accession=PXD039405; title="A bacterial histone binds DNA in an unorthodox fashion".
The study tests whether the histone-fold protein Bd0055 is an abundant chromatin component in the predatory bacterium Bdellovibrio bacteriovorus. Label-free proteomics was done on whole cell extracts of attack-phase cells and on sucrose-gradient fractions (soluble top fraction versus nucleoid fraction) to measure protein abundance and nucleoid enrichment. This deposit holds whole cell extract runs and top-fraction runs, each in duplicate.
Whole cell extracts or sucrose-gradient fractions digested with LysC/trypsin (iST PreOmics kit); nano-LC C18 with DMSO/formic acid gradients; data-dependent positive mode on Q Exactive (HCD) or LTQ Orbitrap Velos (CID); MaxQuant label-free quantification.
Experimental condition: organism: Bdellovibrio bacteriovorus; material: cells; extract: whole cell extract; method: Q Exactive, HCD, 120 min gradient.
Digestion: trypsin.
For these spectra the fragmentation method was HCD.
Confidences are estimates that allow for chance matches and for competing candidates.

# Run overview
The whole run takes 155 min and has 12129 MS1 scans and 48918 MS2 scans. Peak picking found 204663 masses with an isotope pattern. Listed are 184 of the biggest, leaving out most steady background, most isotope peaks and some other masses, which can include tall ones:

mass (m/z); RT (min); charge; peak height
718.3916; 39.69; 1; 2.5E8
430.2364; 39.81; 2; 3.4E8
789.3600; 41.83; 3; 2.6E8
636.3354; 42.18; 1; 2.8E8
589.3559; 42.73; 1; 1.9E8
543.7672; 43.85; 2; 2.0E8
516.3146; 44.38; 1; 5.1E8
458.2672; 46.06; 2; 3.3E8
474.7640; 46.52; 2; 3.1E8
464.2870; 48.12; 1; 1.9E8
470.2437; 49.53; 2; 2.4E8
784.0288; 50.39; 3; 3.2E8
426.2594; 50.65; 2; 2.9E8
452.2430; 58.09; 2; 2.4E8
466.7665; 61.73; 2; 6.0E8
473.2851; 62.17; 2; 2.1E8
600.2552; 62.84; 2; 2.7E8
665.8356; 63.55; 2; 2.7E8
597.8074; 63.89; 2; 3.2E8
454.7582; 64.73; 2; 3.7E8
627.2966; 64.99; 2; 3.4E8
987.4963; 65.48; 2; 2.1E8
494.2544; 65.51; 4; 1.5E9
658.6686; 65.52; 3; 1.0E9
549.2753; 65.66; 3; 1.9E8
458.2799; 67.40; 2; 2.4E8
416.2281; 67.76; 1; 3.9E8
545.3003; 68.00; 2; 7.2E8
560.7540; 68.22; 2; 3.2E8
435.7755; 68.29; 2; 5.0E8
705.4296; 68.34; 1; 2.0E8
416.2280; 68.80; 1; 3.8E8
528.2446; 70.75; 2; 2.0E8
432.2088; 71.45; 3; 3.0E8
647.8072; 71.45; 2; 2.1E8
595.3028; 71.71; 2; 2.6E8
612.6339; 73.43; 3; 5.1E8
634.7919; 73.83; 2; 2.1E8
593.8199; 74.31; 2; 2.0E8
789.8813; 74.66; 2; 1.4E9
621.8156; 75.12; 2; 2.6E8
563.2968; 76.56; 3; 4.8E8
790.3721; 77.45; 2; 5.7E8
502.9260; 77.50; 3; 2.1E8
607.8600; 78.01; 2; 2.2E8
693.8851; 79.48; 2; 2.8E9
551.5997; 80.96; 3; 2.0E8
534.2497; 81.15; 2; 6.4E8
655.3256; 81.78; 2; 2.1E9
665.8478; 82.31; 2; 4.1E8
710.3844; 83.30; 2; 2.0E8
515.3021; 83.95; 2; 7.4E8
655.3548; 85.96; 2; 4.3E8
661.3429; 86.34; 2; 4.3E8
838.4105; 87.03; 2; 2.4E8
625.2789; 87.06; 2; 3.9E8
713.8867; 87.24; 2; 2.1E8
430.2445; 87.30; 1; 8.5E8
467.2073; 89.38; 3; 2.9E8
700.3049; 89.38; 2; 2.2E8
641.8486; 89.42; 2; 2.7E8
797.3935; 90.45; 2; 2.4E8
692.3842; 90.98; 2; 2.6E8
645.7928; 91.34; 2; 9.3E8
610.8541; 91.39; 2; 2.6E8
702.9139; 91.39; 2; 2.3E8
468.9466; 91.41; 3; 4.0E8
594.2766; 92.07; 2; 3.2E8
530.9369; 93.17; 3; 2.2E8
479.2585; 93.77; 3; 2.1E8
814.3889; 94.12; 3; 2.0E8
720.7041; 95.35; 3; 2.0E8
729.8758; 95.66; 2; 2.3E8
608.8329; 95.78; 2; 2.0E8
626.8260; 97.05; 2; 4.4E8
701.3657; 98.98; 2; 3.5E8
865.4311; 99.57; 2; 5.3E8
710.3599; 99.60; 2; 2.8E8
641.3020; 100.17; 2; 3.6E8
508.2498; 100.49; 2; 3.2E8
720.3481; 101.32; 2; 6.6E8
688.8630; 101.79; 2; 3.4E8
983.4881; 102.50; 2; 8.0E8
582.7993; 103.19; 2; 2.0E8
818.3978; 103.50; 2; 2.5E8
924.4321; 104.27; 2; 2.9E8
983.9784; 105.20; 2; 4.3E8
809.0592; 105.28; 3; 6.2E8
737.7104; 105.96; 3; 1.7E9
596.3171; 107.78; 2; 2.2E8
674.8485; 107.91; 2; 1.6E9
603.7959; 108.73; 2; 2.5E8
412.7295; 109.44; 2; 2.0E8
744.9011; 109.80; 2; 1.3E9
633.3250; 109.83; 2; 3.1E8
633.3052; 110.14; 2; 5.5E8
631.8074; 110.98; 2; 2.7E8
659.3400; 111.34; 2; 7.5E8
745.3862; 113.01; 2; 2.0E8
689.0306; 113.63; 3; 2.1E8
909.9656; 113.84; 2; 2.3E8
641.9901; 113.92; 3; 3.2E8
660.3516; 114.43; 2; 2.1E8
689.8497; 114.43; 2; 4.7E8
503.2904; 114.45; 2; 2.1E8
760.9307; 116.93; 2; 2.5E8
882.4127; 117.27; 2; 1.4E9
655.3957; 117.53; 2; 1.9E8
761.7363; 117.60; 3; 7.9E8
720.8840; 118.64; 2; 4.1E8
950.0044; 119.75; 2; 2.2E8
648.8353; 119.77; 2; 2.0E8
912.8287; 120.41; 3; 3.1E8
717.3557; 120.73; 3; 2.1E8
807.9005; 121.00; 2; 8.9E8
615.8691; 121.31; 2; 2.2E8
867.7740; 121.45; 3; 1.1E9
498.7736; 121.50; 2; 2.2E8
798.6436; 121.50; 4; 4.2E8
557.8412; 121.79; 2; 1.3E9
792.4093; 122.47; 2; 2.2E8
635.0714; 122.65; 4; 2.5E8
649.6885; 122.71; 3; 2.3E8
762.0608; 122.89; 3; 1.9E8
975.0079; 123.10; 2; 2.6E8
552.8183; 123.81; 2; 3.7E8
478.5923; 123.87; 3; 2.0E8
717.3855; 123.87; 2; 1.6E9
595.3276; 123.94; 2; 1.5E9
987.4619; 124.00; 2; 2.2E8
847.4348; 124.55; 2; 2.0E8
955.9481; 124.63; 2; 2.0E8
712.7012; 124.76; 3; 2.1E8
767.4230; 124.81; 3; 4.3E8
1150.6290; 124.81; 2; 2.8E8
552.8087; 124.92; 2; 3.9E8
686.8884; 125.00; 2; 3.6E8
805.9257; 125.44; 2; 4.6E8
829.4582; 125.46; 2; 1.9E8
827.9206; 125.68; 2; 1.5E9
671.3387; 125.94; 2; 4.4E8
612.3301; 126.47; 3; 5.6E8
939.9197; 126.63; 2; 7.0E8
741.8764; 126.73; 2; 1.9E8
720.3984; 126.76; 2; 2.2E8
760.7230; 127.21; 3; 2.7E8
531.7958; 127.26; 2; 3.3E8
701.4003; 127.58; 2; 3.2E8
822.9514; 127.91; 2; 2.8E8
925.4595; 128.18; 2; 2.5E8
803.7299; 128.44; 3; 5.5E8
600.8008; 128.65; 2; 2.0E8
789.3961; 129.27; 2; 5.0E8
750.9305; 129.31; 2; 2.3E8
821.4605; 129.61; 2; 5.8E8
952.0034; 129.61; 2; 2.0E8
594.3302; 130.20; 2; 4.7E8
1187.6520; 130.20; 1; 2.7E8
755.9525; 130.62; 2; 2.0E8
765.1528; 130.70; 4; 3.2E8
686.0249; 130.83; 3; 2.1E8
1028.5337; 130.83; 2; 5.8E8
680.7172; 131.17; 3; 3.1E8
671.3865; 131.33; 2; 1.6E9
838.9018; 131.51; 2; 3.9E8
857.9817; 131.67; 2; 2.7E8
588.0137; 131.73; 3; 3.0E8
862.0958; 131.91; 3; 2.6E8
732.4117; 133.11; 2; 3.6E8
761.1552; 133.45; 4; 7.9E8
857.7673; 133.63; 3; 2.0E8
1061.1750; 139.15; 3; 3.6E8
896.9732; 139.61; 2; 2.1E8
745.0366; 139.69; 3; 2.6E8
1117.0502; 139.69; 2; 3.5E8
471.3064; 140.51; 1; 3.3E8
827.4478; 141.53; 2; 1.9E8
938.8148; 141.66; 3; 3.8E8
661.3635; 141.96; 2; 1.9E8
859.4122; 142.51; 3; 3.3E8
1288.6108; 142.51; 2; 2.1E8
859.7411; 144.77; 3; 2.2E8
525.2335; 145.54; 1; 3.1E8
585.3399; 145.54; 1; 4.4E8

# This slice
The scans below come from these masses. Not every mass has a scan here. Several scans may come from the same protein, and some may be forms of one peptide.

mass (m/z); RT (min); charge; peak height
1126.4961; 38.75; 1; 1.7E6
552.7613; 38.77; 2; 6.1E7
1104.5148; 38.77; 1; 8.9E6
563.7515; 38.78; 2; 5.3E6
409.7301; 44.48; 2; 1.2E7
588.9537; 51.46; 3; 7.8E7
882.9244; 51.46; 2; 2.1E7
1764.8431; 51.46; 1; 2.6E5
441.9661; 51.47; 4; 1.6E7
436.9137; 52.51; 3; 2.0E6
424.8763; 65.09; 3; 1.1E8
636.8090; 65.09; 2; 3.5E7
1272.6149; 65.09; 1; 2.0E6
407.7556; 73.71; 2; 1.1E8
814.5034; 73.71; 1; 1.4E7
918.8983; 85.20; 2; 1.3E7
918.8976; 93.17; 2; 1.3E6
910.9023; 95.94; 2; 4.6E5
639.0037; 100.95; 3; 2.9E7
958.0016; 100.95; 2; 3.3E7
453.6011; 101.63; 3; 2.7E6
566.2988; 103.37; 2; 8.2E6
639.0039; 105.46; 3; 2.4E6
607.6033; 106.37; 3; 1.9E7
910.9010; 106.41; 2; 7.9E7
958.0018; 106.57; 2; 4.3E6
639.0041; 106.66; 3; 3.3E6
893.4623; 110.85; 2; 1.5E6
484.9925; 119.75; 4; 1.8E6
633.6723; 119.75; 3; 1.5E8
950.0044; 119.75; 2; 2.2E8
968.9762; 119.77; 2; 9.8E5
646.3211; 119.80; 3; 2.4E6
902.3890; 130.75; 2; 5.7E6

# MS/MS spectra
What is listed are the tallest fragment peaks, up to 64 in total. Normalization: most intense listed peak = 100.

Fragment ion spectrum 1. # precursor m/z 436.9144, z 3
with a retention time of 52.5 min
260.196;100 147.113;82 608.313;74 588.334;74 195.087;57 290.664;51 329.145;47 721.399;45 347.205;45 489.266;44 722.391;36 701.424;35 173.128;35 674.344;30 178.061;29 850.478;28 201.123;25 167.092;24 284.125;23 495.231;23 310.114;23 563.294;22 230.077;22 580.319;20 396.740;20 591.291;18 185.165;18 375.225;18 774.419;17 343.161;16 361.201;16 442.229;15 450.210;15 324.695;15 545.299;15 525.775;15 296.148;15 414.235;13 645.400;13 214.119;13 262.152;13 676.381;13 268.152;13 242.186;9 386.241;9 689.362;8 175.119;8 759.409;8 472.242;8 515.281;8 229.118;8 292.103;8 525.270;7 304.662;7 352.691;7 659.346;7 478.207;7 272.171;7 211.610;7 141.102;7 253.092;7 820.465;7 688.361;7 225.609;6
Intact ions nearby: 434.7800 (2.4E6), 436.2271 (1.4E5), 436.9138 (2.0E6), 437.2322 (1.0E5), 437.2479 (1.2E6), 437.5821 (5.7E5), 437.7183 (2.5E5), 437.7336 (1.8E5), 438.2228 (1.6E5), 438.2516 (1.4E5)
Assigned peaks:
260.196	y2
147.113	y1
608.313	b5
588.334	y5
195.087	b2
329.145	int. VND
721.399	b6
489.266	y4
701.424	y6
201.123	int. DL-CO
167.092	a2
495.231	b4
310.114	b3
230.077	int. ND
580.319	a5
591.291	b5-NH3
375.225	y3
343.161	int. NDL
361.201	b6^2
442.229	int. LVND
296.148	b5-NH3^2
414.235	int. DK[Carbamidomethyl]L
214.119	int. VN
242.186	y2-H2O
472.242	y4-NH3
229.118	int. DL
292.103	b3-H2O
525.270	b9^2
304.662	b5^2
352.691	b6-NH3^2
478.207	b4-NH3
253.092	int. HD
820.465	b7
Best hit: GHDK[Carbamidomethyl]LLVNDLK
Conf.: likely, 75%
Also possible: none
Protein: Iron-containing redox enzyme family protein (Bd2464, Q6MKD5), if the peptide is right

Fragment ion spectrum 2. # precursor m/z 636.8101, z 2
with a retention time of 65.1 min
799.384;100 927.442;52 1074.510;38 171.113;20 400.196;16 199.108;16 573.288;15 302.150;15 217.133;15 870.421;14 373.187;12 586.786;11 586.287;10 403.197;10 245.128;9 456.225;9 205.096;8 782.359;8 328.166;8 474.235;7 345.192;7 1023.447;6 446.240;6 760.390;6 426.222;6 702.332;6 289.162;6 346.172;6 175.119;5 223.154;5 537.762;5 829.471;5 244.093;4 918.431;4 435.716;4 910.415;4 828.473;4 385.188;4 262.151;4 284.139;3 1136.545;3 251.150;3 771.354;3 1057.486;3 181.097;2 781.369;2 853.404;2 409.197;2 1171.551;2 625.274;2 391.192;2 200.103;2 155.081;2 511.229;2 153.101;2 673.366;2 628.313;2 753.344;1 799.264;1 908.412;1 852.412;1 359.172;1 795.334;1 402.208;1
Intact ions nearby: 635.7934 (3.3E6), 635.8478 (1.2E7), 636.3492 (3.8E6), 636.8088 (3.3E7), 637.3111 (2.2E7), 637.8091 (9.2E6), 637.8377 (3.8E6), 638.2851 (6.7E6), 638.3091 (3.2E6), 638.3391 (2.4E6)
Assigned peaks:
799.384	y6
927.442	y8
1074.510	y9
171.113	a2
400.196	y6^2
199.108	b2
573.288	y4
302.150	int. PFG
217.133	int. PF-CO
870.421	y7
373.187	int. PFGA
586.786	y10^2 isotope
586.287	y10^2
403.197	b4
245.128	int. PF
456.225	b5-H2O
205.096	int. FG
782.359	y6-NH3
328.166	b3-H2O
474.235	b5
446.240	a5
426.222	y3
702.332	y5
289.162	y2
346.172	b3
175.119	y1
537.762	y9^2
435.716	y7^2
910.415	y8-NH3
385.188	b4-H2O
1057.486	y9-NH3
181.097	b2-H2O
781.369	y6-H2O
409.197	y3-NH3
625.274	int. PEFHN
391.192	y6-H2O^2
511.229	int. PEFH
852.412	y7-H2O
Best hit: TPFGAPEFHNR
Conf.: confident, 99%
Also possible: none
Protein: Iron-containing redox enzyme family protein (Bd2464, Q6MKD5)

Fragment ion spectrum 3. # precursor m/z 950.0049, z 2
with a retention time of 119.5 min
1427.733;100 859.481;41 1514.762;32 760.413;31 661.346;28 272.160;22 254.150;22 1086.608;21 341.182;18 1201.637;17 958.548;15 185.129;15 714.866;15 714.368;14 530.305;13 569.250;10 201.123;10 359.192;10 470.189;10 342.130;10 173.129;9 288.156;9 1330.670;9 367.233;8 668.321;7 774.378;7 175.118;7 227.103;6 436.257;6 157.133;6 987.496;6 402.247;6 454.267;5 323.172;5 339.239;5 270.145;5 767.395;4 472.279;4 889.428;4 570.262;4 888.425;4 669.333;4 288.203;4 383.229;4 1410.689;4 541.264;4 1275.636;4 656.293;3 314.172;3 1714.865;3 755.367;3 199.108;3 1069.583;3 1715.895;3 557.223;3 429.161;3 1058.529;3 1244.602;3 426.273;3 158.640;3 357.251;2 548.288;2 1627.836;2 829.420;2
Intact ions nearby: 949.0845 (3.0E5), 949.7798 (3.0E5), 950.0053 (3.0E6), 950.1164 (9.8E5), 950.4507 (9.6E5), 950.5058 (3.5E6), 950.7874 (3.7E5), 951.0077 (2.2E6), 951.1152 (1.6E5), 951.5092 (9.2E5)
Assigned peaks:
1427.733	y12
859.481	y7
1514.762	y13
760.413	y6
661.346	y5
272.160	b3
254.150	b3-H2O
1086.608	y9
1201.637	y10
958.548	y8
185.129	b2
714.866	y12^2 isotope
714.368	y12^2
530.305	y4
201.123	int. SL
359.192	int. ASLS
470.189	int. PEDQ
342.130	int. PED
173.129	int. SL-CO
288.156	int. SLS
1330.670	y11
367.233	b4-H2O
668.321	int. PEDQVV
175.118	y1
227.103	int. PE
157.133	a2
402.247	y3
454.267	b5-H2O
270.145	int. SLS-H2O
472.279	b5
288.203	y2
1410.689	y12-NH3
1714.865	y15
199.108	int. PE-CO
1069.583	y9-NH3
429.161	int. SPED
426.273	int. QVVV
1627.836	y14
Best hit: IASLSPEDQVVVMQNLR
Conf.: confident, 99%
Also possible: none
Protein: Iron-containing redox enzyme family protein (Bd2464, Q6MKD5)

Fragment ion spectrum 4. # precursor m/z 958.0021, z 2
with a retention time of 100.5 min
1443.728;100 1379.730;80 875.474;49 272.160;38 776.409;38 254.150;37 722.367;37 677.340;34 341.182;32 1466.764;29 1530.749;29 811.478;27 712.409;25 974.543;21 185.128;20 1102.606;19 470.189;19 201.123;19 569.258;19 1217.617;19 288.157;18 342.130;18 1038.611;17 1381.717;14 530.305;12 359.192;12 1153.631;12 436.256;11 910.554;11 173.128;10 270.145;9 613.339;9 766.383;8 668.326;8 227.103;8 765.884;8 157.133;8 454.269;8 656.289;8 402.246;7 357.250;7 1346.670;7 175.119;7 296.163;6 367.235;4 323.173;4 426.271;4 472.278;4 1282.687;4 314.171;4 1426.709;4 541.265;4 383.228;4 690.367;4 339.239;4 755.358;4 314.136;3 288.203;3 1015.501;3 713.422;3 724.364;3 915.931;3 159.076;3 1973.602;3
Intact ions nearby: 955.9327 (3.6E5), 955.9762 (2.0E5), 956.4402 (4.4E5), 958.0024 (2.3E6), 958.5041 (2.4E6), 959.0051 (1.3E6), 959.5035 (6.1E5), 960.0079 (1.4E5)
Compared with scan 3, this peptide measures about 15.99 Da heavier. Shared peaks include scan 3's b2, b3, b5, y1, y2, y3 and y4. Moved by the same mass: scan 3's y5 to 677.340, y6 to 776.409, y7 to 875.474, y8 to 974.543, y9 to 1102.606.
Assigned peaks:
1443.728	y12
1379.730	y12-CH4SO
875.474	y7
272.160	b3
776.409	y6
254.150	b3-H2O
722.367	y12^2
677.340	y5
1466.764	y13-CH4SO
1530.749	y13
811.478	y7-CH4SO
712.409	y6-CH4SO
974.543	y8
185.128	b2
1102.606	y9
470.189	int. PEDQ
201.123	int. SL
569.258	int. PEDQV
288.157	int. SLS
342.130	int. PED
1038.611	y9-CH4SO
530.305	y4
359.192	int. ASLS
1153.631	y10-CH4SO
910.554	y8-CH4SO
173.128	int. SL-CO
270.145	int. SLS-H2O
613.339	y5-CH4SO
766.383	y13^2 isotope
668.326	int. PEDQVV
227.103	int. PE
765.884	y13^2
157.133	a2
454.269	b5-H2O
402.246	y3
1346.670	y11
175.119	y1
367.235	b4-H2O
426.271	int. QVVV
472.278	b5
1426.709	y12-NH3
690.367	y12-CH4SO^2
314.136	int. SPE
288.203	y2
159.076	int. AS
Best hit: IASLSPEDQVVVM[Oxidation]QNLR
Conf.: confident, 99%
Also possible: none
Protein: Iron-containing redox enzyme family protein (Bd2464, Q6MKD5)

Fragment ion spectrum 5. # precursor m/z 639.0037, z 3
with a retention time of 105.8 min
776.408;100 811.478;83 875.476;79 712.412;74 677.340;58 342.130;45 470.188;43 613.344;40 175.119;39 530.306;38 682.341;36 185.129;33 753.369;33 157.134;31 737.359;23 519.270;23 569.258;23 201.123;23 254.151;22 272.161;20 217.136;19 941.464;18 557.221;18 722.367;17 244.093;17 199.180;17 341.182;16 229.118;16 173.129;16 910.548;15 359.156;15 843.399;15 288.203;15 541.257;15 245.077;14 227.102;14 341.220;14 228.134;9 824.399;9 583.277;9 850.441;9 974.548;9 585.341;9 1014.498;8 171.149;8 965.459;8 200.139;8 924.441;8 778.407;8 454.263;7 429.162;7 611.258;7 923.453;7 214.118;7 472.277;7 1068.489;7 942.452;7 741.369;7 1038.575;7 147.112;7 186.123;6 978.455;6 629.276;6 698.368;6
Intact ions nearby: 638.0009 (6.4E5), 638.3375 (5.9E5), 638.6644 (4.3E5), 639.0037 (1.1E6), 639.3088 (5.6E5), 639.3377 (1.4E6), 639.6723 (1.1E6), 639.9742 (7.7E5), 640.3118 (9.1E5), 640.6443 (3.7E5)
Same neutral mass as scan 4, in a different charge state, but 5 min later. Recurring here: scan 4's y1, y2, y4, y5, y6, y7, y8 and y12^2.
Assigned peaks:
776.408	y6
811.478	y7-CH4SO
875.476	y7
712.412	y6-CH4SO
677.340	y5
342.130	int. PED
470.188	int. PEDQ
613.344	y5-CH4SO
175.119	y1
530.306	y4
185.129	b2
157.134	a2
569.258	int. PEDQV
254.151	b3-H2O
272.161	b3
941.464	b9
722.367	y12^2
910.548	y8-CH4SO
288.203	y2
974.548	y8
454.263	b5-H2O
429.162	int. SPED
923.453	b9-H2O
472.277	b5
698.368	b7
Best hit: IASLSPEDQVVVM[Oxidation]QNLR
Conf.: confident, 99%
Also possible: none
Protein: Iron-containing redox enzyme family protein (Bd2464, Q6MKD5)
Further peaks fit a co-eluting peptide: ASVGHDGLIDEAAYSWAR/3 at m/z 639.97, with y4 519.270, b8 737.359, y6 753.369, b9 850.441

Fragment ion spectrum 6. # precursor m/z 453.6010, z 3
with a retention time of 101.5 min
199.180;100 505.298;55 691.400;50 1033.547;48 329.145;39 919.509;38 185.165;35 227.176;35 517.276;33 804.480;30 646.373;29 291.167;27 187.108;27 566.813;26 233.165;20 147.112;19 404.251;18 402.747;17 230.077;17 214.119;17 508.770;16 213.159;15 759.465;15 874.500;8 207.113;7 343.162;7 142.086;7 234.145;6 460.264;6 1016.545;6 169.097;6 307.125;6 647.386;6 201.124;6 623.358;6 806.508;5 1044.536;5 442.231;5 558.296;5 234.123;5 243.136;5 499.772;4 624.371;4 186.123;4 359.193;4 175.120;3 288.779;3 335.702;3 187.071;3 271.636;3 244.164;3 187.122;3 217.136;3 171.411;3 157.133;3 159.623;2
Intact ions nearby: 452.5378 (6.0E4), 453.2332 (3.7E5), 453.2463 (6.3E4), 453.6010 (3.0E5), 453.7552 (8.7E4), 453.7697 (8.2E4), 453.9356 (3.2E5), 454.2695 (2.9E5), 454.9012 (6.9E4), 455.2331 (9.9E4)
Assigned peaks:
199.180	a2
505.298	y5
691.400	y6
1033.547	y9
329.145	int. VND
919.509	y8
185.165	int. LV-CO
227.176	b2
517.276	y9^2
804.480	y7
291.167	y3
566.813	y10^2
147.112	y1
404.251	y4
402.747	y7^2
230.077	int. ND
214.119	int. VN
508.770	y9-NH3^2
213.159	int. LV
343.162	int. NDL
234.145	y2
460.264	y8^2
623.358	y11^2
442.231	int. LVND
558.296	y10-NH3^2
186.123	int. VN-CO
359.193	int. TLGS
Best hit: LLVNDLK[Carboxymethyl]TLGSK
Conf.: likely, 75%
Also possible: none
Protein: Iron-containing redox enzyme family protein (Bd2464, Q6MKD5), if the peptide is right

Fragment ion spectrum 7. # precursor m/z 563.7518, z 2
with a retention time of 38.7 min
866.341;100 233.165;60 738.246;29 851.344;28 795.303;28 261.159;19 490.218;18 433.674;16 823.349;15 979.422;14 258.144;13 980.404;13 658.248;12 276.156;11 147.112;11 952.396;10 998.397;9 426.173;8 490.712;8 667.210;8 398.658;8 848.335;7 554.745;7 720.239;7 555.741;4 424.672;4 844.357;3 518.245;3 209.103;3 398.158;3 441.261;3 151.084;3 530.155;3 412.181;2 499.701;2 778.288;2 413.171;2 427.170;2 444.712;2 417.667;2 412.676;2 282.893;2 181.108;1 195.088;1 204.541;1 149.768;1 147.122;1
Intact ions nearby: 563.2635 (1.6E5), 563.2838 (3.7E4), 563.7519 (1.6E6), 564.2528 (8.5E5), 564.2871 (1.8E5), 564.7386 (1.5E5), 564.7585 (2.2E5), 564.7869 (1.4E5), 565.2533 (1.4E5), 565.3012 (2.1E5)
Assigned peaks:
866.341	y7
233.165	a2
851.344	b7
795.303	y6
261.159	b2
490.218	y8^2
433.674	y7^2
823.349	a7
979.422	y8
258.144	y2-H2O
658.248	y5
276.156	y2
147.112	y1
426.173	b7^2
848.335	y7-H2O
554.745	parent-H2O^2
424.672	y7-H2O^2
209.103	int. AH
398.158	y6^2
778.288	y6-NH3
181.108	int. AH-CO
Best hit: FLAHC[Carbamidomethyl]AEEK + a sodium ion in place of a proton (+21.982 Da) (site open)
Conf.: probable, 90%
Also possible: none
Protein: Iron-containing redox enzyme family protein (Bd2464, Q6MKD5)

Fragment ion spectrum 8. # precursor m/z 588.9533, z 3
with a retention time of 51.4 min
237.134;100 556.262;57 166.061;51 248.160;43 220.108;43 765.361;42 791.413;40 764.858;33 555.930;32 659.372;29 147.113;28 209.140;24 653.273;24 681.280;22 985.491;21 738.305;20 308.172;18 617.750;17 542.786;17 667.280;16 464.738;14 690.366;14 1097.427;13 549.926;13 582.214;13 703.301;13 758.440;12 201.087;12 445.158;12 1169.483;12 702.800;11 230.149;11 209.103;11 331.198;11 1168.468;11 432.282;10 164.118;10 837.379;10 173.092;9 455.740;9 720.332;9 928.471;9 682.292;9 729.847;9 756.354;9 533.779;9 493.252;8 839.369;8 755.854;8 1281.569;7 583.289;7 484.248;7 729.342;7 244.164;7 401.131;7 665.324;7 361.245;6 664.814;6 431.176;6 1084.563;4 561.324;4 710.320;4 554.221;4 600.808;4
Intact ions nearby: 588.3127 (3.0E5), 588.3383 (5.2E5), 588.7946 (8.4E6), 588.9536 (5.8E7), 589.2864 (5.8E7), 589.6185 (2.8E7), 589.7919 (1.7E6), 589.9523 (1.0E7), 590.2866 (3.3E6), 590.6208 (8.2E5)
Assigned peaks:
237.134	b2
556.262	y15^3 isotope
248.160	y2
765.361	y14^2 isotope
791.413	y7
764.858	y14^2
555.930	y15^3
147.113	y1
209.140	a2
681.280	b6
985.491	y9
308.172	b3
542.786	y10^2
667.280	b12^2
464.738	y8^2
690.366	y6
703.301	b13^2 isotope
201.087	int. AE
445.158	int. AEED
702.800	b13^2
230.149	y2-H2O
209.103	int. HA
432.282	y4
837.379	b8
173.092	int. AE-CO
455.740	y8-H2O^2
720.332	y13-H2O^2
928.471	y8
729.847	y13^2 isotope
756.354	y14-NH3^2
533.779	y10-H2O^2
493.252	y9^2
755.854	y14-H2O^2
484.248	y9-H2O^2
729.342	y13^2
361.245	y3
664.814	y12^2
431.176	int. TEEA
1084.563	y10
561.324	y5
Best hit: VHAEEDVGHTEEALTK
Conf.: confident, 99%
Also possible: none
Protein: Iron-containing redox enzyme family protein (Bd2464, Q6MKD5)

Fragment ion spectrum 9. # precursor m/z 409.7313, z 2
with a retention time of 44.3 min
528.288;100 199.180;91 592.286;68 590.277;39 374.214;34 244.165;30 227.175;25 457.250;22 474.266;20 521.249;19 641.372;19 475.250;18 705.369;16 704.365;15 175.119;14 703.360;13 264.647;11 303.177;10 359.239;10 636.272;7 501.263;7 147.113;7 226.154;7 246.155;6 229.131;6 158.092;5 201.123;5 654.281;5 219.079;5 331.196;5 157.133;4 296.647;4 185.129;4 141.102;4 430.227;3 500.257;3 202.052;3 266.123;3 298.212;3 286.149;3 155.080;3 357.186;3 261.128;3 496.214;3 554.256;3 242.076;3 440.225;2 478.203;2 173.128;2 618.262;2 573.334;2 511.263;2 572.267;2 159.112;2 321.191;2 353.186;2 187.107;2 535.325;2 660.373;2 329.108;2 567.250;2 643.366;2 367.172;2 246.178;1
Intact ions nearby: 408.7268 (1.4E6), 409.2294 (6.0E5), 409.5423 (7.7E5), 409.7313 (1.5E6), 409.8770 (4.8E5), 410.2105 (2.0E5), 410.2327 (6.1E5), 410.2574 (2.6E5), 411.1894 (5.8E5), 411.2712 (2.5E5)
Assigned peaks:
528.288	y6-CH4SO
199.180	a2
592.286	y6
374.214	y4
227.175	b2
457.250	y5-CH4SO
521.249	y5
641.372	y7-CH4SO
705.369	y7
175.119	y1
264.647	y6-CH4SO^2
303.177	y3
246.155	y2
229.131	y2-NH3
158.092	y1-NH3
219.079	int. AM[Oxidation]
157.133	int. LA-CO
296.647	y6^2
185.129	int. LA
298.212	b3
286.149	y3-NH3
357.186	y4-NH3
261.128	y5^2
321.191	y7-CH4SO^2
353.186	y7^2
Best hit: LLAM[Oxidation]AGAR
Conf.: confident, 99%
Also possible: none
Protein: Iron-containing redox enzyme family protein (Bd2464, Q6MKD5)
Further peaks fit a co-eluting peptide: LLDGSSPK/2 at m/z 408.73, with y1 147.113, y2 244.165, y3 331.196, y5 475.250, y6 590.277, y7 703.360

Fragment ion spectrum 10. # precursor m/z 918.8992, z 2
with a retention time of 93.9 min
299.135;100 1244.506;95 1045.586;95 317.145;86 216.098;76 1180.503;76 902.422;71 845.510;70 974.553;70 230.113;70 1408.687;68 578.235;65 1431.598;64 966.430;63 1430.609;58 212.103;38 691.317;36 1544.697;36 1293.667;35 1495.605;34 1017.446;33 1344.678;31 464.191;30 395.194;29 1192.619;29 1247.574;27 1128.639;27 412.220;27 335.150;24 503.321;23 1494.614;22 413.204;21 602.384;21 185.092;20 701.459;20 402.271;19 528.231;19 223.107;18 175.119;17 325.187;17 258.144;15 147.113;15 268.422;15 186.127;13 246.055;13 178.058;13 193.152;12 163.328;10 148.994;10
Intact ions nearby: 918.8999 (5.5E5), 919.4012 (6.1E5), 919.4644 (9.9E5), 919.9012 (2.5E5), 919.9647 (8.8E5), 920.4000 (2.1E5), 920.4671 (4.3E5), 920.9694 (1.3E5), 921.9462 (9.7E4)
Assigned peaks:
1244.506	y9
1180.503	y9-CH4SO
230.113	b2
578.235	y4
1430.609	y11-CH4SO
212.103	b2-H2O
691.317	y5
1495.605	y11 isotope
1017.446	y8-CH4SO
464.191	y3
412.220	b4-H2O
335.150	y2
1494.614	y11
413.204	b4-NH3
175.119	y1
325.187	b3-H2O
Best hit: QTLSYYDQM[Oxidation]LNEC[Carbamidomethyl]R
Conf.: confident, 99%
Also possible: none
Protein: Iron-containing redox enzyme family protein (Bd2464, Q6MKD5)
Further peaks fit a co-eluting peptide: SQTLDTM[Oxidation]AEGSVVTGVVK/2 at m/z 919.46, with y1 147.113, b2 216.098, b3 317.145, y4 402.271, y5 503.321, y6 602.384, y7 701.459, y9 845.510, y10 974.553, y11 1045.586, y12 1192.619, y13 1293.667

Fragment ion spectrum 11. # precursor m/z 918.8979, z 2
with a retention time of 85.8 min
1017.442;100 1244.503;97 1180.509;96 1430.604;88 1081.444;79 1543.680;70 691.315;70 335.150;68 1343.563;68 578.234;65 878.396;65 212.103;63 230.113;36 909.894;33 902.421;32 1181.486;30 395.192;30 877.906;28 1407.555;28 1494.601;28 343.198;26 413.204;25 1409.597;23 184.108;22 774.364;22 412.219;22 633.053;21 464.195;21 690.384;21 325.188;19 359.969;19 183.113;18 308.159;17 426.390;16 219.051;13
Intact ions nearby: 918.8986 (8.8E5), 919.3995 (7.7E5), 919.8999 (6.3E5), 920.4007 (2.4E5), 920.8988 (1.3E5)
The same precursor as scan 10, but 8 min earlier. Shared peaks include that scan's b2, y2, y3, y4, y5, y9 and y11.
Assigned peaks:
1017.442	y8-CH4SO
1244.503	y9
1180.509	y9-CH4SO
1430.604	y11-CH4SO
1081.444	y8
1543.680	y12-CH4SO
691.315	y5
335.150	y2
1343.563	y10-CH4SO
578.234	y4
212.103	b2-H2O
230.113	b2
909.894	parent-H2O^2
902.421	y7-CH4SO
1407.555	y10
1494.601	y11
343.198	b3
413.204	b4-NH3
412.219	b4-H2O
464.195	y3
325.188	b3-H2O
Best hit: QTLSYYDQM[Oxidation]LNEC[Carbamidomethyl]R
Conf.: confident, 99%
Also possible: none
Protein: Iron-containing redox enzyme family protein (Bd2464, Q6MKD5)

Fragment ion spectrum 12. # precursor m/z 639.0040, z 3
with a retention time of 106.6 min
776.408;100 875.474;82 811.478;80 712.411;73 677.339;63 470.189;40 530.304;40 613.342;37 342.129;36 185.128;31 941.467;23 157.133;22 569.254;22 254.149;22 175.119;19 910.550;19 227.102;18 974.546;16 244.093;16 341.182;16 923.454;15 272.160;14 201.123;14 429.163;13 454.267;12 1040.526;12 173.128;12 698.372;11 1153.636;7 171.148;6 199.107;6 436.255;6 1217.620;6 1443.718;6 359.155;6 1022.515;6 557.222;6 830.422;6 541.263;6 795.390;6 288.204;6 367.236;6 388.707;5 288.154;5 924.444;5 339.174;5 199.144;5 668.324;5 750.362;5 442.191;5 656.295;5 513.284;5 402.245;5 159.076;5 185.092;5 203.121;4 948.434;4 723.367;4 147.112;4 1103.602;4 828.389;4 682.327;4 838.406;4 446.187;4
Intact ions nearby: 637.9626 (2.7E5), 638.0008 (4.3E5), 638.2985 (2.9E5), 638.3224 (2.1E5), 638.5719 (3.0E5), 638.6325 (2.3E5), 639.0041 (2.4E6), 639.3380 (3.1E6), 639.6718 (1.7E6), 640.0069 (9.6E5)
The same neutral mass as scan 4, at another charge, but 6 min later. The peaks in common include that scan's y2, y3, y4, y5, y6, y7, y8 and y12.
Assigned peaks:
776.408	y6
875.474	y7
811.478	y7-CH4SO
712.411	y6-CH4SO
677.339	y5
470.189	int. PEDQ
530.304	y4
613.342	y5-CH4SO
342.129	int. PED
185.128	b2
157.133	a2
569.254	int. PEDQV
254.149	b3-H2O
175.119	y1
910.550	y8-CH4SO
227.102	int. PE
974.546	y8
244.093	int. DQ
923.454	b9-H2O
272.160	b3
201.123	int. SL
429.163	int. SPED
454.267	b5-H2O
1040.526	b10
173.128	int. SL-CO
698.372	b7
1153.636	y10-CH4SO
171.148	int. VV-CO
199.107	int. PE-CO
1217.620	y10
1443.718	y12
1022.515	b10-H2O
795.390	b8-H2O
288.204	y2
367.236	b4-H2O
388.707	y6^2
288.154	int. SLS
339.174	y5^2
199.144	int. VV
668.324	int. PEDQVV
402.245	y3
159.076	int. AS
185.092	int. SP
Best hit: IASLSPEDQVVVM[Oxidation]QNLR
Conf.: confident, 99%
Also possible: none
Protein: Iron-containing redox enzyme family protein (Bd2464, Q6MKD5)

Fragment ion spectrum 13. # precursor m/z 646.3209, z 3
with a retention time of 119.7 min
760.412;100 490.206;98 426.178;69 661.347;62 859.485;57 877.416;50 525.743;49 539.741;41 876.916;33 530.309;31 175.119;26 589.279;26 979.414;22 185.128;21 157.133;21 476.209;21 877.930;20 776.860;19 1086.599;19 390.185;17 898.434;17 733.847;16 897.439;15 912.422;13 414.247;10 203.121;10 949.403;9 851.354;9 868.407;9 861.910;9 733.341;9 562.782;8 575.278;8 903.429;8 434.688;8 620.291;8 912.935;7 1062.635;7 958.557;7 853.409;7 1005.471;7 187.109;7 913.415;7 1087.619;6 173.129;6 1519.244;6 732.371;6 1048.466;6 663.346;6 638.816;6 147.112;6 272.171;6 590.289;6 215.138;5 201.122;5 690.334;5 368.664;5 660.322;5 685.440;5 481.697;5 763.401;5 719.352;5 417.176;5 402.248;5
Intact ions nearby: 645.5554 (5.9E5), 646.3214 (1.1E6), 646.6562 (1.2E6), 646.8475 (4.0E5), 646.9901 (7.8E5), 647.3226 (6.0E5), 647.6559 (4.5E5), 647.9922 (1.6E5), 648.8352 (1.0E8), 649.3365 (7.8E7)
Compared with scan 3, the neutral mass is about 37.95 Da heavier. Shared peaks include that scan's y1, y3, y4, y5, y6, y7, y8 and y9. Shifted by that mass, divided by the ion's charge: that scan's y12^2 to 733.341.
Assigned peaks:
760.412	y6
661.347	y5
859.485	y7
877.416	y15^2 isotope
876.916	y15^2
530.309	y4
175.119	y1
979.414	b9
185.128	b2
157.133	a2
776.860	y13^2
1086.599	y9
912.422	y16^2
851.354	b8
868.407	y15-NH3^2
733.341	y12^2
903.429	y16-H2O^2
620.291	y10^2
958.557	y8
173.129	int. SL-CO
201.122	int. SL
402.248	y3
Best hit: IASLSPEDQVVVMQNLR, carrying a calcium ion in place of two protons (+37.947 Da) at an undetermined site
Conf.: probable, 90%
Also possible: none
Protein: Iron-containing redox enzyme family protein (Bd2464, Q6MKD5)

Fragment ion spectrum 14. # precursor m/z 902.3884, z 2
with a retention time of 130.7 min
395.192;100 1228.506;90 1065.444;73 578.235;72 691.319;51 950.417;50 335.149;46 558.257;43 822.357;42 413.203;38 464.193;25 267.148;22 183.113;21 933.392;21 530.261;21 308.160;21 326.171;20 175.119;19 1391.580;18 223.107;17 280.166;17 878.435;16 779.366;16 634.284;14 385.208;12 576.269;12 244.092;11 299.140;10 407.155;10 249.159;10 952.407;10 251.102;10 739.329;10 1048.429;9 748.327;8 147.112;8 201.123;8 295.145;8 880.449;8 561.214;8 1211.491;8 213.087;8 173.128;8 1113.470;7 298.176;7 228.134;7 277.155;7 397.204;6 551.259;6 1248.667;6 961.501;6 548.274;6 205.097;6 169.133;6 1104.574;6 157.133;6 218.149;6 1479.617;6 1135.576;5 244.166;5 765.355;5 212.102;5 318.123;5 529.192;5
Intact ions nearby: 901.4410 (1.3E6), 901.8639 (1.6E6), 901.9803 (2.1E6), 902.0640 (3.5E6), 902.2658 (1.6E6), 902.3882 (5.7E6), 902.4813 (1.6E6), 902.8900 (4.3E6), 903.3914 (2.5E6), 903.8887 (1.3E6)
Relative to scan 11, this peptide measures about 33.02 Da lighter. Recurring here: that scan's y2, y3, y4 and y5.
Assigned peaks:
395.192	b4-H2O
1228.506	y9
1065.444	y8
578.235	y4
691.319	y5
950.417	y7
335.149	y2
558.257	b5-H2O
822.357	y6
413.203	b4
464.193	y3
183.113	int. LS-H2O
933.392	y7-NH3
308.160	b3-H2O
326.171	b3
175.119	y1
1391.580	y10
223.107	int. SY-CO
385.208	a4
576.269	b5
244.092	int. DQ
407.155	int. YDQ
251.102	int. SY
739.329	b6
201.123	int. LS
561.214	y4-NH3
1211.491	y9-NH3
213.087	b2
173.128	int. LS-CO
298.176	a3
228.134	int. LN
548.274	a5
318.123	y2-NH3
529.192	int. SYYD
Best hit: [Gln->pyro-Glu]-QTLSYYDQMLNEC[Carbamidomethyl]R
Conf.: confident, 99%
Also possible: none
Protein: Iron-containing redox enzyme family protein (Bd2464, Q6MKD5)

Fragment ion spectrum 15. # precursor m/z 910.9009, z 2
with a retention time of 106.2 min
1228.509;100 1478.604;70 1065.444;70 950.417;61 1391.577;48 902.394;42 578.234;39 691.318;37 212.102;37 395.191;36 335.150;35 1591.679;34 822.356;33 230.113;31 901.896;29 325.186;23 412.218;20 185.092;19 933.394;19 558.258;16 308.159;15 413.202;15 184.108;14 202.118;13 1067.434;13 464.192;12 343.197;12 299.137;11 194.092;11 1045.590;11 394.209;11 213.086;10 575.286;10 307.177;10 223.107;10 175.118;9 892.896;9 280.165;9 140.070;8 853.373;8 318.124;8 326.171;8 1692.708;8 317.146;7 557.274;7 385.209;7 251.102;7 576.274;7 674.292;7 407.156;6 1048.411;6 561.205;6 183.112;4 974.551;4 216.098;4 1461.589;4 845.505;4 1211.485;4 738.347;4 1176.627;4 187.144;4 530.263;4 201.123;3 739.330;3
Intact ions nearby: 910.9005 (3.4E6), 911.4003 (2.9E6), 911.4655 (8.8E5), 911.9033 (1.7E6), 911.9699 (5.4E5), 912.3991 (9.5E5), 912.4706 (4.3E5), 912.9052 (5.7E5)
Against scan 11, the neutral mass is about 15.99 Da lighter. Recurring here: that scan's b2, b3, y2, y3, y4 and y5. Shifted by that mass: scan 11's y8 to 1065.444, y9 to 1228.509, y10 to 1391.577, y11 to 1478.604.
Assigned peaks:
1228.509	y9
1478.604	y11
1065.444	y8
950.417	y7
1391.577	y10
902.394	parent-NH3^2
578.234	y4
691.318	y5
212.102	b2-H2O
335.150	y2
1591.679	y12
822.356	y6
230.113	b2
901.896	parent-H2O^2
325.186	b3-H2O
412.218	b4-H2O
933.394	y7-NH3
413.202	b4-NH3
202.118	a2
464.192	y3
343.197	b3
213.086	b2-NH3
575.286	b5-H2O
223.107	int. SY-CO
175.118	y1
853.373	b7-H2O
318.124	y2-NH3
326.171	b3-NH3
251.102	int. SY
674.292	y5-NH3
407.156	int. YDQ
1048.411	y8-NH3
561.205	y4-NH3
183.112	int. LS-H2O
1461.589	y11-NH3
1211.485	y9-NH3
738.347	b6-H2O
201.123	int. LS
739.330	b6-NH3
Best hit: QTLSYYDQMLNEC[Carbamidomethyl]R
Conf.: confident, 99%
Also possible: none
Protein: Iron-containing redox enzyme family protein (Bd2464, Q6MKD5)
Further peaks fit a co-eluting peptide: SQTLDTMAEGSVVTGVVK/2 at m/z 911.47, with b2 216.098, b3 317.146, y9 845.505, y10 974.551, y11 1045.590, y12 1176.627

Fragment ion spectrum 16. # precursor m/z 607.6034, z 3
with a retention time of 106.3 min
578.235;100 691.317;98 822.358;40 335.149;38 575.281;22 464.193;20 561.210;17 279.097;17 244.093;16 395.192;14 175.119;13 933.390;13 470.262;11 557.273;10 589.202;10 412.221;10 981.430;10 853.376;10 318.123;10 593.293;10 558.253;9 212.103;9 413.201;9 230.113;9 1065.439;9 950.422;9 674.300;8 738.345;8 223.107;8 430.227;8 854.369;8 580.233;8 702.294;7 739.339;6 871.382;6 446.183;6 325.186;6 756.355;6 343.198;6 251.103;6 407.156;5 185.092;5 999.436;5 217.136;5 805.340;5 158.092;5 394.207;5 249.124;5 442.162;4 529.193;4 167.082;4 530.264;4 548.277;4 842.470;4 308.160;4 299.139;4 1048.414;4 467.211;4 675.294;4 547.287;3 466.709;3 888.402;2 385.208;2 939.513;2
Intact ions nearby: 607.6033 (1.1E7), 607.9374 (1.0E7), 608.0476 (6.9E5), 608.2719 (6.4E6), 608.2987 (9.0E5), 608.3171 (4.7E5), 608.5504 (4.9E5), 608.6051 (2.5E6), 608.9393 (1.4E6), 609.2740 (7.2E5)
The same neutral mass as scan 15, at another charge and at about the same time. The peaks in common include that scan's y1, y2, y3, y4, y5, y6, y7 and y8.
Assigned peaks:
578.235	y4
691.317	y5
822.358	y6
335.149	y2
575.281	b5-H2O
464.193	y3
561.210	y4-NH3
279.097	int. YD
244.093	int. DQ
175.119	y1
933.390	y7-NH3
412.221	b4-H2O
981.430	b8-H2O
853.376	b7-H2O
318.123	y2-NH3
593.293	b5
212.103	b2-H2O
413.201	b4-NH3
230.113	b2
1065.439	y8
950.422	y7
674.300	y5-NH3
738.345	b6-H2O
223.107	int. SY-CO
430.227	b4
871.382	b7
446.183	y3-H2O
325.186	b3-H2O
756.355	b6
343.198	b3
251.103	int. SY
407.156	int. YDQ
999.436	b8
805.340	y6-NH3
158.092	y1-NH3
442.162	int. YYD
529.193	int. SYYD
1048.414	y8-NH3
466.709	y7-H2O^2
Best hit: QTLSYYDQMLNEC[Carbamidomethyl]R
Conf.: confident, 99%
Also possible: none
Protein: Iron-containing redox enzyme family protein (Bd2464, Q6MKD5)

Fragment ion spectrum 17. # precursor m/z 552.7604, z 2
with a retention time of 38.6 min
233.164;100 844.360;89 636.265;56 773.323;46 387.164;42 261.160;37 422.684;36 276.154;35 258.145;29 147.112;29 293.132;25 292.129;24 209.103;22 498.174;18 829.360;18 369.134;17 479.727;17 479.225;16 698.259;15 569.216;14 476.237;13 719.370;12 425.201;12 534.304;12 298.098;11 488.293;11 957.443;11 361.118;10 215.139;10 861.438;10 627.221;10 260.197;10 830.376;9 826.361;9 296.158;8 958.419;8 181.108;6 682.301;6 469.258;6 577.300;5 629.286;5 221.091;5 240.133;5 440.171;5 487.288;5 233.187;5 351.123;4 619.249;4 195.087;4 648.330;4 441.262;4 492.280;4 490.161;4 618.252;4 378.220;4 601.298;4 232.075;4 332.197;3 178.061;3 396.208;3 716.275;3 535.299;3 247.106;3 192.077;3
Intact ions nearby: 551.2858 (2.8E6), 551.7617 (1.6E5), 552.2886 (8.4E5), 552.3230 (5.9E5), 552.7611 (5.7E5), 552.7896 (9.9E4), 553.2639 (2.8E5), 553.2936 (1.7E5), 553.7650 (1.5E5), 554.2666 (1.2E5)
Relative to scan 7, this peptide measures about 21.98 Da lighter. Shared peaks include scan 7's b2, y1 and y2. Moved by the same mass, divided by the ion's charge: that scan's b7 to 829.360, y5 to 636.265, y6 to 773.323, y6^2 to 387.164, y7 to 844.360.
Assigned peaks:
233.164	a2
844.360	y7
636.265	y5
773.323	y6
387.164	y6^2
261.160	b2
422.684	y7^2
276.154	y2
258.145	y2-H2O
147.112	y1
209.103	int. AH
498.174	int. HC[Carbamidomethyl]AE
829.360	b7
369.134	int. AHC[Carbamidomethyl]
479.727	y8^2 isotope
479.225	y8^2
476.237	y4
298.098	int. HC[Carbamidomethyl]
957.443	y8
361.118	int. C[Carbamidomethyl]AE
181.108	int. AH-CO
469.258	b4
629.286	b5
440.171	int. AHC[Carbamidomethyl]A
441.262	a4
490.161	int. C[Carbamidomethyl]AEE
618.252	y5-H2O
232.075	int. C[Carbamidomethyl]A
332.197	b3
Best hit: FLAHC[Carbamidomethyl]AEEK
Conf.: confident, 99%
Also possible: none
Protein: Iron-containing redox enzyme family protein (Bd2464, Q6MKD5)

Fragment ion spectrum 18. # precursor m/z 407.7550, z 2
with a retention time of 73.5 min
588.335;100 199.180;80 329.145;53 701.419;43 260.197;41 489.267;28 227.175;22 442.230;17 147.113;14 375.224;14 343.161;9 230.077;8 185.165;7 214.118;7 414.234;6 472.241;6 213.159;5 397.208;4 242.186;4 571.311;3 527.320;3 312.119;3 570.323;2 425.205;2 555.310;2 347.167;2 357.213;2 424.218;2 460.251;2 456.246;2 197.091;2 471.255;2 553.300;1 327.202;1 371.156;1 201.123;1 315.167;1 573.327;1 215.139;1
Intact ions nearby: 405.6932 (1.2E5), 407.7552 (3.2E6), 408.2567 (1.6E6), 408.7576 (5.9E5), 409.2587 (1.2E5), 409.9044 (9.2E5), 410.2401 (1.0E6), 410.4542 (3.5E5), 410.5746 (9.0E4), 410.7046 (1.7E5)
Assigned peaks:
588.335	y5
199.180	a2
329.145	int. VND
701.419	y6
260.197	y2
489.267	y4
227.175	b2
442.230	int. LVND
147.113	y1
375.224	y3
343.161	int. NDL
230.077	int. ND
185.165	int. LV-CO
214.118	int. VN
472.241	y4-NH3
213.159	int. LV
242.186	y2-H2O
571.311	y5-NH3
527.320	a5
570.323	y5-H2O
555.310	b5
357.213	y3-H2O
471.255	y4-H2O
327.202	int. LVN
Best hit: LLVNDLK
Conf.: confident, 99%
Also possible: none
Protein: Iron-containing redox enzyme family protein (Bd2464, Q6MKD5)

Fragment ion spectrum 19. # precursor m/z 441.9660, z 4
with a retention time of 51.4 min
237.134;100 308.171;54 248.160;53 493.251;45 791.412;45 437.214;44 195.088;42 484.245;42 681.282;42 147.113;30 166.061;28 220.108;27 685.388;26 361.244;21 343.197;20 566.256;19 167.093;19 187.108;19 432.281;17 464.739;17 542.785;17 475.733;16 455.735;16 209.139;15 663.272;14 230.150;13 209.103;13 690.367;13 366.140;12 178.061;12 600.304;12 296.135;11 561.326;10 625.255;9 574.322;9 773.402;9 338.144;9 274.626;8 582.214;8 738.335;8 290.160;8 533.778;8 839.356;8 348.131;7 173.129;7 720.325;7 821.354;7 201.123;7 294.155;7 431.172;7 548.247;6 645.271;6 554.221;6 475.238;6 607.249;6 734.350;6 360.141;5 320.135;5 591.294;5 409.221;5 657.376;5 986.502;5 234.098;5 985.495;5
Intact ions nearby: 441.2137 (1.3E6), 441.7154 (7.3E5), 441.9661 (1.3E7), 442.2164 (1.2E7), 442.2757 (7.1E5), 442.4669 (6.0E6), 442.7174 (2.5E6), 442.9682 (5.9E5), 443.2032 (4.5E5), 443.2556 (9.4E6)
The same neutral mass as scan 8, at another charge and at about the same time. Recurring here: scan 8's y4, y5, y6, y7, y8^2, y9, y9^2 and y10^2.
Assigned peaks:
237.134	b2
308.171	b3
248.160	y2
493.251	y9^2
791.412	y7
437.214	b4
195.088	int. GH
484.245	y9-H2O^2
681.282	b6
147.113	y1
361.244	y3
566.256	b5
167.093	int. GH-CO
432.281	y4
464.739	y8^2
542.785	y10^2
455.735	y8-H2O^2
209.139	a2
663.272	b6-H2O
230.150	y2-H2O
209.103	int. HA
690.367	y6
600.304	y11^2
296.135	int. GHT
561.326	y5
773.402	y7-H2O
338.144	int. HAE
274.626	b5-H2O^2
290.160	b3-H2O
533.778	y10-H2O^2
294.155	int. VGH
548.247	b5-H2O
360.141	int. TEE
320.135	int. HAE-H2O
591.294	y11-H2O^2
409.221	a4
986.502	y9 isotope
985.495	y9
Best hit: VHAEEDVGHTEEALTK
Conf.: confident, 99%
Also possible: none
Protein: Iron-containing redox enzyme family protein (Bd2464, Q6MKD5)

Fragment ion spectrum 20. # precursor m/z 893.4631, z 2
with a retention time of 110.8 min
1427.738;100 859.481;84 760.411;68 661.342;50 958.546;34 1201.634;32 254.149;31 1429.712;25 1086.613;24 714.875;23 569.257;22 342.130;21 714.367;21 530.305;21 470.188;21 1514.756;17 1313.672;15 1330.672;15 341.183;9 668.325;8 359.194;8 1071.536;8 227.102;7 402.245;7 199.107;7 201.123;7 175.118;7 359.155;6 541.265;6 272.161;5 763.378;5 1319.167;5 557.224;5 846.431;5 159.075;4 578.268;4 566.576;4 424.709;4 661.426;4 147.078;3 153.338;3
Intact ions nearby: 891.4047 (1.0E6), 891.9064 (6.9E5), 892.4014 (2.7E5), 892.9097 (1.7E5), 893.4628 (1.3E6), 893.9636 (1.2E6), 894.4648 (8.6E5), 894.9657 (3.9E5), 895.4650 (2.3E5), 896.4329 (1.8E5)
Compared with scan 3, this peptide measures about 113.08 Da lighter. The peaks in common include scan 3's y7, y8, y9, y10, y11, y12, y12^2 and y13. Moved by the same mass: that scan's b3 to 159.075 (b2 here), b5 to 359.194 (b4 here).
Assigned peaks:
1427.738	y12
859.481	y7
760.411	y6
661.342	y5
958.546	y8
1201.634	y10
254.149	b3-H2O
1086.613	y9
714.875	y12^2 isotope
569.257	int. PEDQV
342.130	int. PED
714.367	y12^2
530.305	y4
470.188	int. PEDQ
1514.756	y13
1330.672	y11
341.183	b4-H2O
668.325	int. PEDQVV
359.194	b4
227.102	int. PE
402.245	y3
199.107	int. PE-CO
201.123	int. SL
175.118	y1
272.161	b3
159.075	b2
Best hit: ASLSPEDQVVVMQNLR
Conf.: confident, 99%
Also possible: none
Protein: Iron-containing redox enzyme family protein (Bd2464, Q6MKD5)

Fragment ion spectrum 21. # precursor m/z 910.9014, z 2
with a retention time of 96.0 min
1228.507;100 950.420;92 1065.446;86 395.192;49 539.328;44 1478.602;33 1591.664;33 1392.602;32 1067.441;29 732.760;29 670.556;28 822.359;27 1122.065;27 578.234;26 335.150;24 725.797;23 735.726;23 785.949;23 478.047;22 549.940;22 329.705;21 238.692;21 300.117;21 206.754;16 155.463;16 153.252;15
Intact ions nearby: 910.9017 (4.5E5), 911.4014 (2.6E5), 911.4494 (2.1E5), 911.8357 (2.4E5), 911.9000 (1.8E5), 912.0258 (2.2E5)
The same neutral mass as scan 16, at another charge, but 10 min earlier. Recurring here: that scan's y2, y4, y6, y7 and y8.
Assigned peaks:
1228.507	y9
950.420	y7
1065.446	y8
1478.602	y11
822.359	y6
578.234	y4
335.150	y2
Best hit: QTLSYYDQMLNEC[Carbamidomethyl]R
Conf.: confident, 99%
Also possible: none
Protein: Iron-containing redox enzyme family protein (Bd2464, Q6MKD5)

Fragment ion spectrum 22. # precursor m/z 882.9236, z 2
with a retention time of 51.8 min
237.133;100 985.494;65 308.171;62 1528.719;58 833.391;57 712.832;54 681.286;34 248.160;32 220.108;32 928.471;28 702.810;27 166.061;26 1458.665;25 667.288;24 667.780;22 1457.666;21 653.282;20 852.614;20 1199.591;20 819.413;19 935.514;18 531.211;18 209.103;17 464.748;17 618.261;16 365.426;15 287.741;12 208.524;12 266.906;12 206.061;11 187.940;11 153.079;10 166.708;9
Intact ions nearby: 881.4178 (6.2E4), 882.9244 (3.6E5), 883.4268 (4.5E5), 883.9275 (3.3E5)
The same neutral mass as scan 19, at another charge and at about the same time. Shared peaks include that scan's b2, b3, b6, y2, y8^2 and y9.
Assigned peaks:
237.133	b2
985.494	y9
308.171	b3
1528.719	y14
833.391	y15^2
681.286	b6
248.160	y2
928.471	y8
702.810	b13^2
1458.665	y13 isotope
667.288	b12^2
1457.666	y13
1199.591	y11
209.103	int. HA
464.748	y8^2
Best hit: VHAEEDVGHTEEALTK
Conf.: confident, 99%
Also possible: none
Protein: Iron-containing redox enzyme family protein (Bd2464, Q6MKD5)

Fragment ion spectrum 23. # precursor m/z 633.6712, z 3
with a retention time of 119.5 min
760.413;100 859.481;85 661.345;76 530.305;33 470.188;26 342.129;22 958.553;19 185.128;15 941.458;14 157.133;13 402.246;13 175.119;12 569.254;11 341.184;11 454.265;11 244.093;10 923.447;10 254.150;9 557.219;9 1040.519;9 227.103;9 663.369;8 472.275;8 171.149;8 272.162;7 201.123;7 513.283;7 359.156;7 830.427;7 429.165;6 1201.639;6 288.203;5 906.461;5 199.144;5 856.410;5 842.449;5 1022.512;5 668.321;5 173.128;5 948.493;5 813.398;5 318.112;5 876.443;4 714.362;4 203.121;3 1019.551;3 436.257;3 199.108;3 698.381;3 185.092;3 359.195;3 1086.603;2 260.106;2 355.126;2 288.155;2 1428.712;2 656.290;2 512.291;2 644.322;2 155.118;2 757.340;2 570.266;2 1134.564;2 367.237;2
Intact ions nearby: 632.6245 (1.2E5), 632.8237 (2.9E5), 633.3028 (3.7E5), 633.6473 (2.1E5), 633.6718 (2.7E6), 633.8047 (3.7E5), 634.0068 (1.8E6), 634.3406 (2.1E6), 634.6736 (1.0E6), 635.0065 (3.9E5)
The same neutral mass as scan 3, at another charge and at about the same time. The peaks in common include that scan's y4, y5, y6, y7, y8, y9, y10 and y12^2.
Assigned peaks:
760.413	y6
859.481	y7
661.345	y5
530.305	y4
470.188	int. PEDQ
342.129	int. PED
958.553	y8
185.128	b2
941.458	b9
157.133	a2
402.246	y3
175.119	y1
569.254	int. PEDQV
454.265	b5-H2O
244.093	int. DQ
923.447	b9-H2O
254.150	b3-H2O
1040.519	b10
227.103	int. PE
472.275	b5
171.149	int. VV-CO
272.162	b3
201.123	int. SL
513.283	y4-NH3
429.165	int. SPED
1201.639	y10
288.203	y2
199.144	int. VV
842.449	y7-NH3
1022.512	b10-H2O
668.321	int. PEDQVV
173.128	int. SL-CO
813.398	b8
714.362	y12^2
199.108	int. PE-CO
185.092	int. SP
359.195	int. ASLS
1086.603	y9
260.106	int. MQ
288.155	int. SLS
512.291	y4-H2O
644.322	y5-NH3
367.237	b4-H2O
Best hit: IASLSPEDQVVVMQNLR
Conf.: confident, 99%
Also possible: none
Protein: Iron-containing redox enzyme family protein (Bd2464, Q6MKD5)

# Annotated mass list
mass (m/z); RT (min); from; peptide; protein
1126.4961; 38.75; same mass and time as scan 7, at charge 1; FLAHC[Carbamidomethyl]AEEK + a sodium ion in place of a proton (+21.982 Da) (site open); Iron-containing redox enzyme family protein (Q6MKD5)
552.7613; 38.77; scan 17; FLAHC[Carbamidomethyl]AEEK; Iron-containing redox enzyme family protein (Q6MKD5)
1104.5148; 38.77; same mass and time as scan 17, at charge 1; FLAHC[Carbamidomethyl]AEEK; Iron-containing redox enzyme family protein (Q6MKD5)
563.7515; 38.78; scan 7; FLAHC[Carbamidomethyl]AEEK, carrying a sodium ion in place of a proton (+21.982 Da) at an undetermined site; Iron-containing redox enzyme family protein (Q6MKD5)
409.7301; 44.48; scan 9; LLAM[Oxidation]AGAR; Iron-containing redox enzyme family protein (Q6MKD5)
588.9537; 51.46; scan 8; VHAEEDVGHTEEALTK; Iron-containing redox enzyme family protein (Q6MKD5)
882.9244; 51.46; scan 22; VHAEEDVGHTEEALTK; Iron-containing redox enzyme family protein (Q6MKD5)
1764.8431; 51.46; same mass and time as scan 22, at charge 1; VHAEEDVGHTEEALTK; Iron-containing redox enzyme family protein (Q6MKD5)
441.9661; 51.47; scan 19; VHAEEDVGHTEEALTK; Iron-containing redox enzyme family protein (Q6MKD5)
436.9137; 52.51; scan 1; GHDK[Carbamidomethyl]LLVNDLK (uncertain); Iron-containing redox enzyme family protein (Q6MKD5), if the peptide is right
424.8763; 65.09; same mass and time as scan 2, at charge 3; TPFGAPEFHNR; Iron-containing redox enzyme family protein (Q6MKD5)
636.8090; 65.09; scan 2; TPFGAPEFHNR; Iron-containing redox enzyme family protein (Q6MKD5)
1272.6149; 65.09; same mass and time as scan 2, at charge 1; TPFGAPEFHNR; Iron-containing redox enzyme family protein (Q6MKD5)
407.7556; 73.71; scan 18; LLVNDLK; Iron-containing redox enzyme family protein (Q6MKD5)
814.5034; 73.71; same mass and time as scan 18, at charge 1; LLVNDLK; Iron-containing redox enzyme family protein (Q6MKD5)
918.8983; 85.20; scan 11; QTLSYYDQM[Oxidation]LNEC[Carbamidomethyl]R; Iron-containing redox enzyme family protein (Q6MKD5)
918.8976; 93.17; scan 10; QTLSYYDQM[Oxidation]LNEC[Carbamidomethyl]R; Iron-containing redox enzyme family protein (Q6MKD5)
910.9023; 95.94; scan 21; QTLSYYDQMLNEC[Carbamidomethyl]R; Iron-containing redox enzyme family protein (Q6MKD5)
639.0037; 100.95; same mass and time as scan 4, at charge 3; IASLSPEDQVVVM[Oxidation]QNLR; Iron-containing redox enzyme family protein (Q6MKD5)
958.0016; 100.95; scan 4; IASLSPEDQVVVM[Oxidation]QNLR; Iron-containing redox enzyme family protein (Q6MKD5)
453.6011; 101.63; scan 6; LLVNDLK[Carboxymethyl]TLGSK (uncertain); Iron-containing redox enzyme family protein (Q6MKD5), if the peptide is right
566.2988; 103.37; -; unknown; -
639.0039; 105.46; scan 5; IASLSPEDQVVVM[Oxidation]QNLR; Iron-containing redox enzyme family protein (Q6MKD5)
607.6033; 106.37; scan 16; QTLSYYDQMLNEC[Carbamidomethyl]R; Iron-containing redox enzyme family protein (Q6MKD5)
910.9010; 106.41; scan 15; QTLSYYDQMLNEC[Carbamidomethyl]R; Iron-containing redox enzyme family protein (Q6MKD5)
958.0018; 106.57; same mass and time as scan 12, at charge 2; IASLSPEDQVVVM[Oxidation]QNLR; Iron-containing redox enzyme family protein (Q6MKD5)
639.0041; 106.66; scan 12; IASLSPEDQVVVM[Oxidation]QNLR; Iron-containing redox enzyme family protein (Q6MKD5)
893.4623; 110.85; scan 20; ASLSPEDQVVVMQNLR; Iron-containing redox enzyme family protein (Q6MKD5)
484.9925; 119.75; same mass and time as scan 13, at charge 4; IASLSPEDQVVVMQNLR and a calcium ion in place of two protons (+37.947 Da), position not fixed by the fragments; Iron-containing redox enzyme family protein (Q6MKD5)
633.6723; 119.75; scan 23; IASLSPEDQVVVMQNLR; Iron-containing redox enzyme family protein (Q6MKD5)
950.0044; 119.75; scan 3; IASLSPEDQVVVMQNLR; Iron-containing redox enzyme family protein (Q6MKD5)
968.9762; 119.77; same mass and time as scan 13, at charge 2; IASLSPEDQVVVMQNLR plus a calcium ion in place of two protons (+37.947 Da), site not determined; Iron-containing redox enzyme family protein (Q6MKD5)
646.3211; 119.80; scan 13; IASLSPEDQVVVMQNLR with a calcium ion in place of two protons (+37.947 Da); the site is not settled; Iron-containing redox enzyme family protein (Q6MKD5)
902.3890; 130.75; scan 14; [Gln->pyro-Glu]-QTLSYYDQMLNEC[Carbamidomethyl]R; Iron-containing redox enzyme family protein (Q6MKD5)

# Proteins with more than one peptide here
- Scans 2, 3, 4, 5, 7, 8, 9, 10, 11, 12, 13, 14, 15, 16, 17, 18, 19, 20, 21, 22 and 23: 8 peptides of Iron-containing redox enzyme family protein (Bd2464, Q6MKD5). These scans cover residues 50-77, 82-88 and 158-204 of its 215 residues. Scans 1 and 6 may belong here too.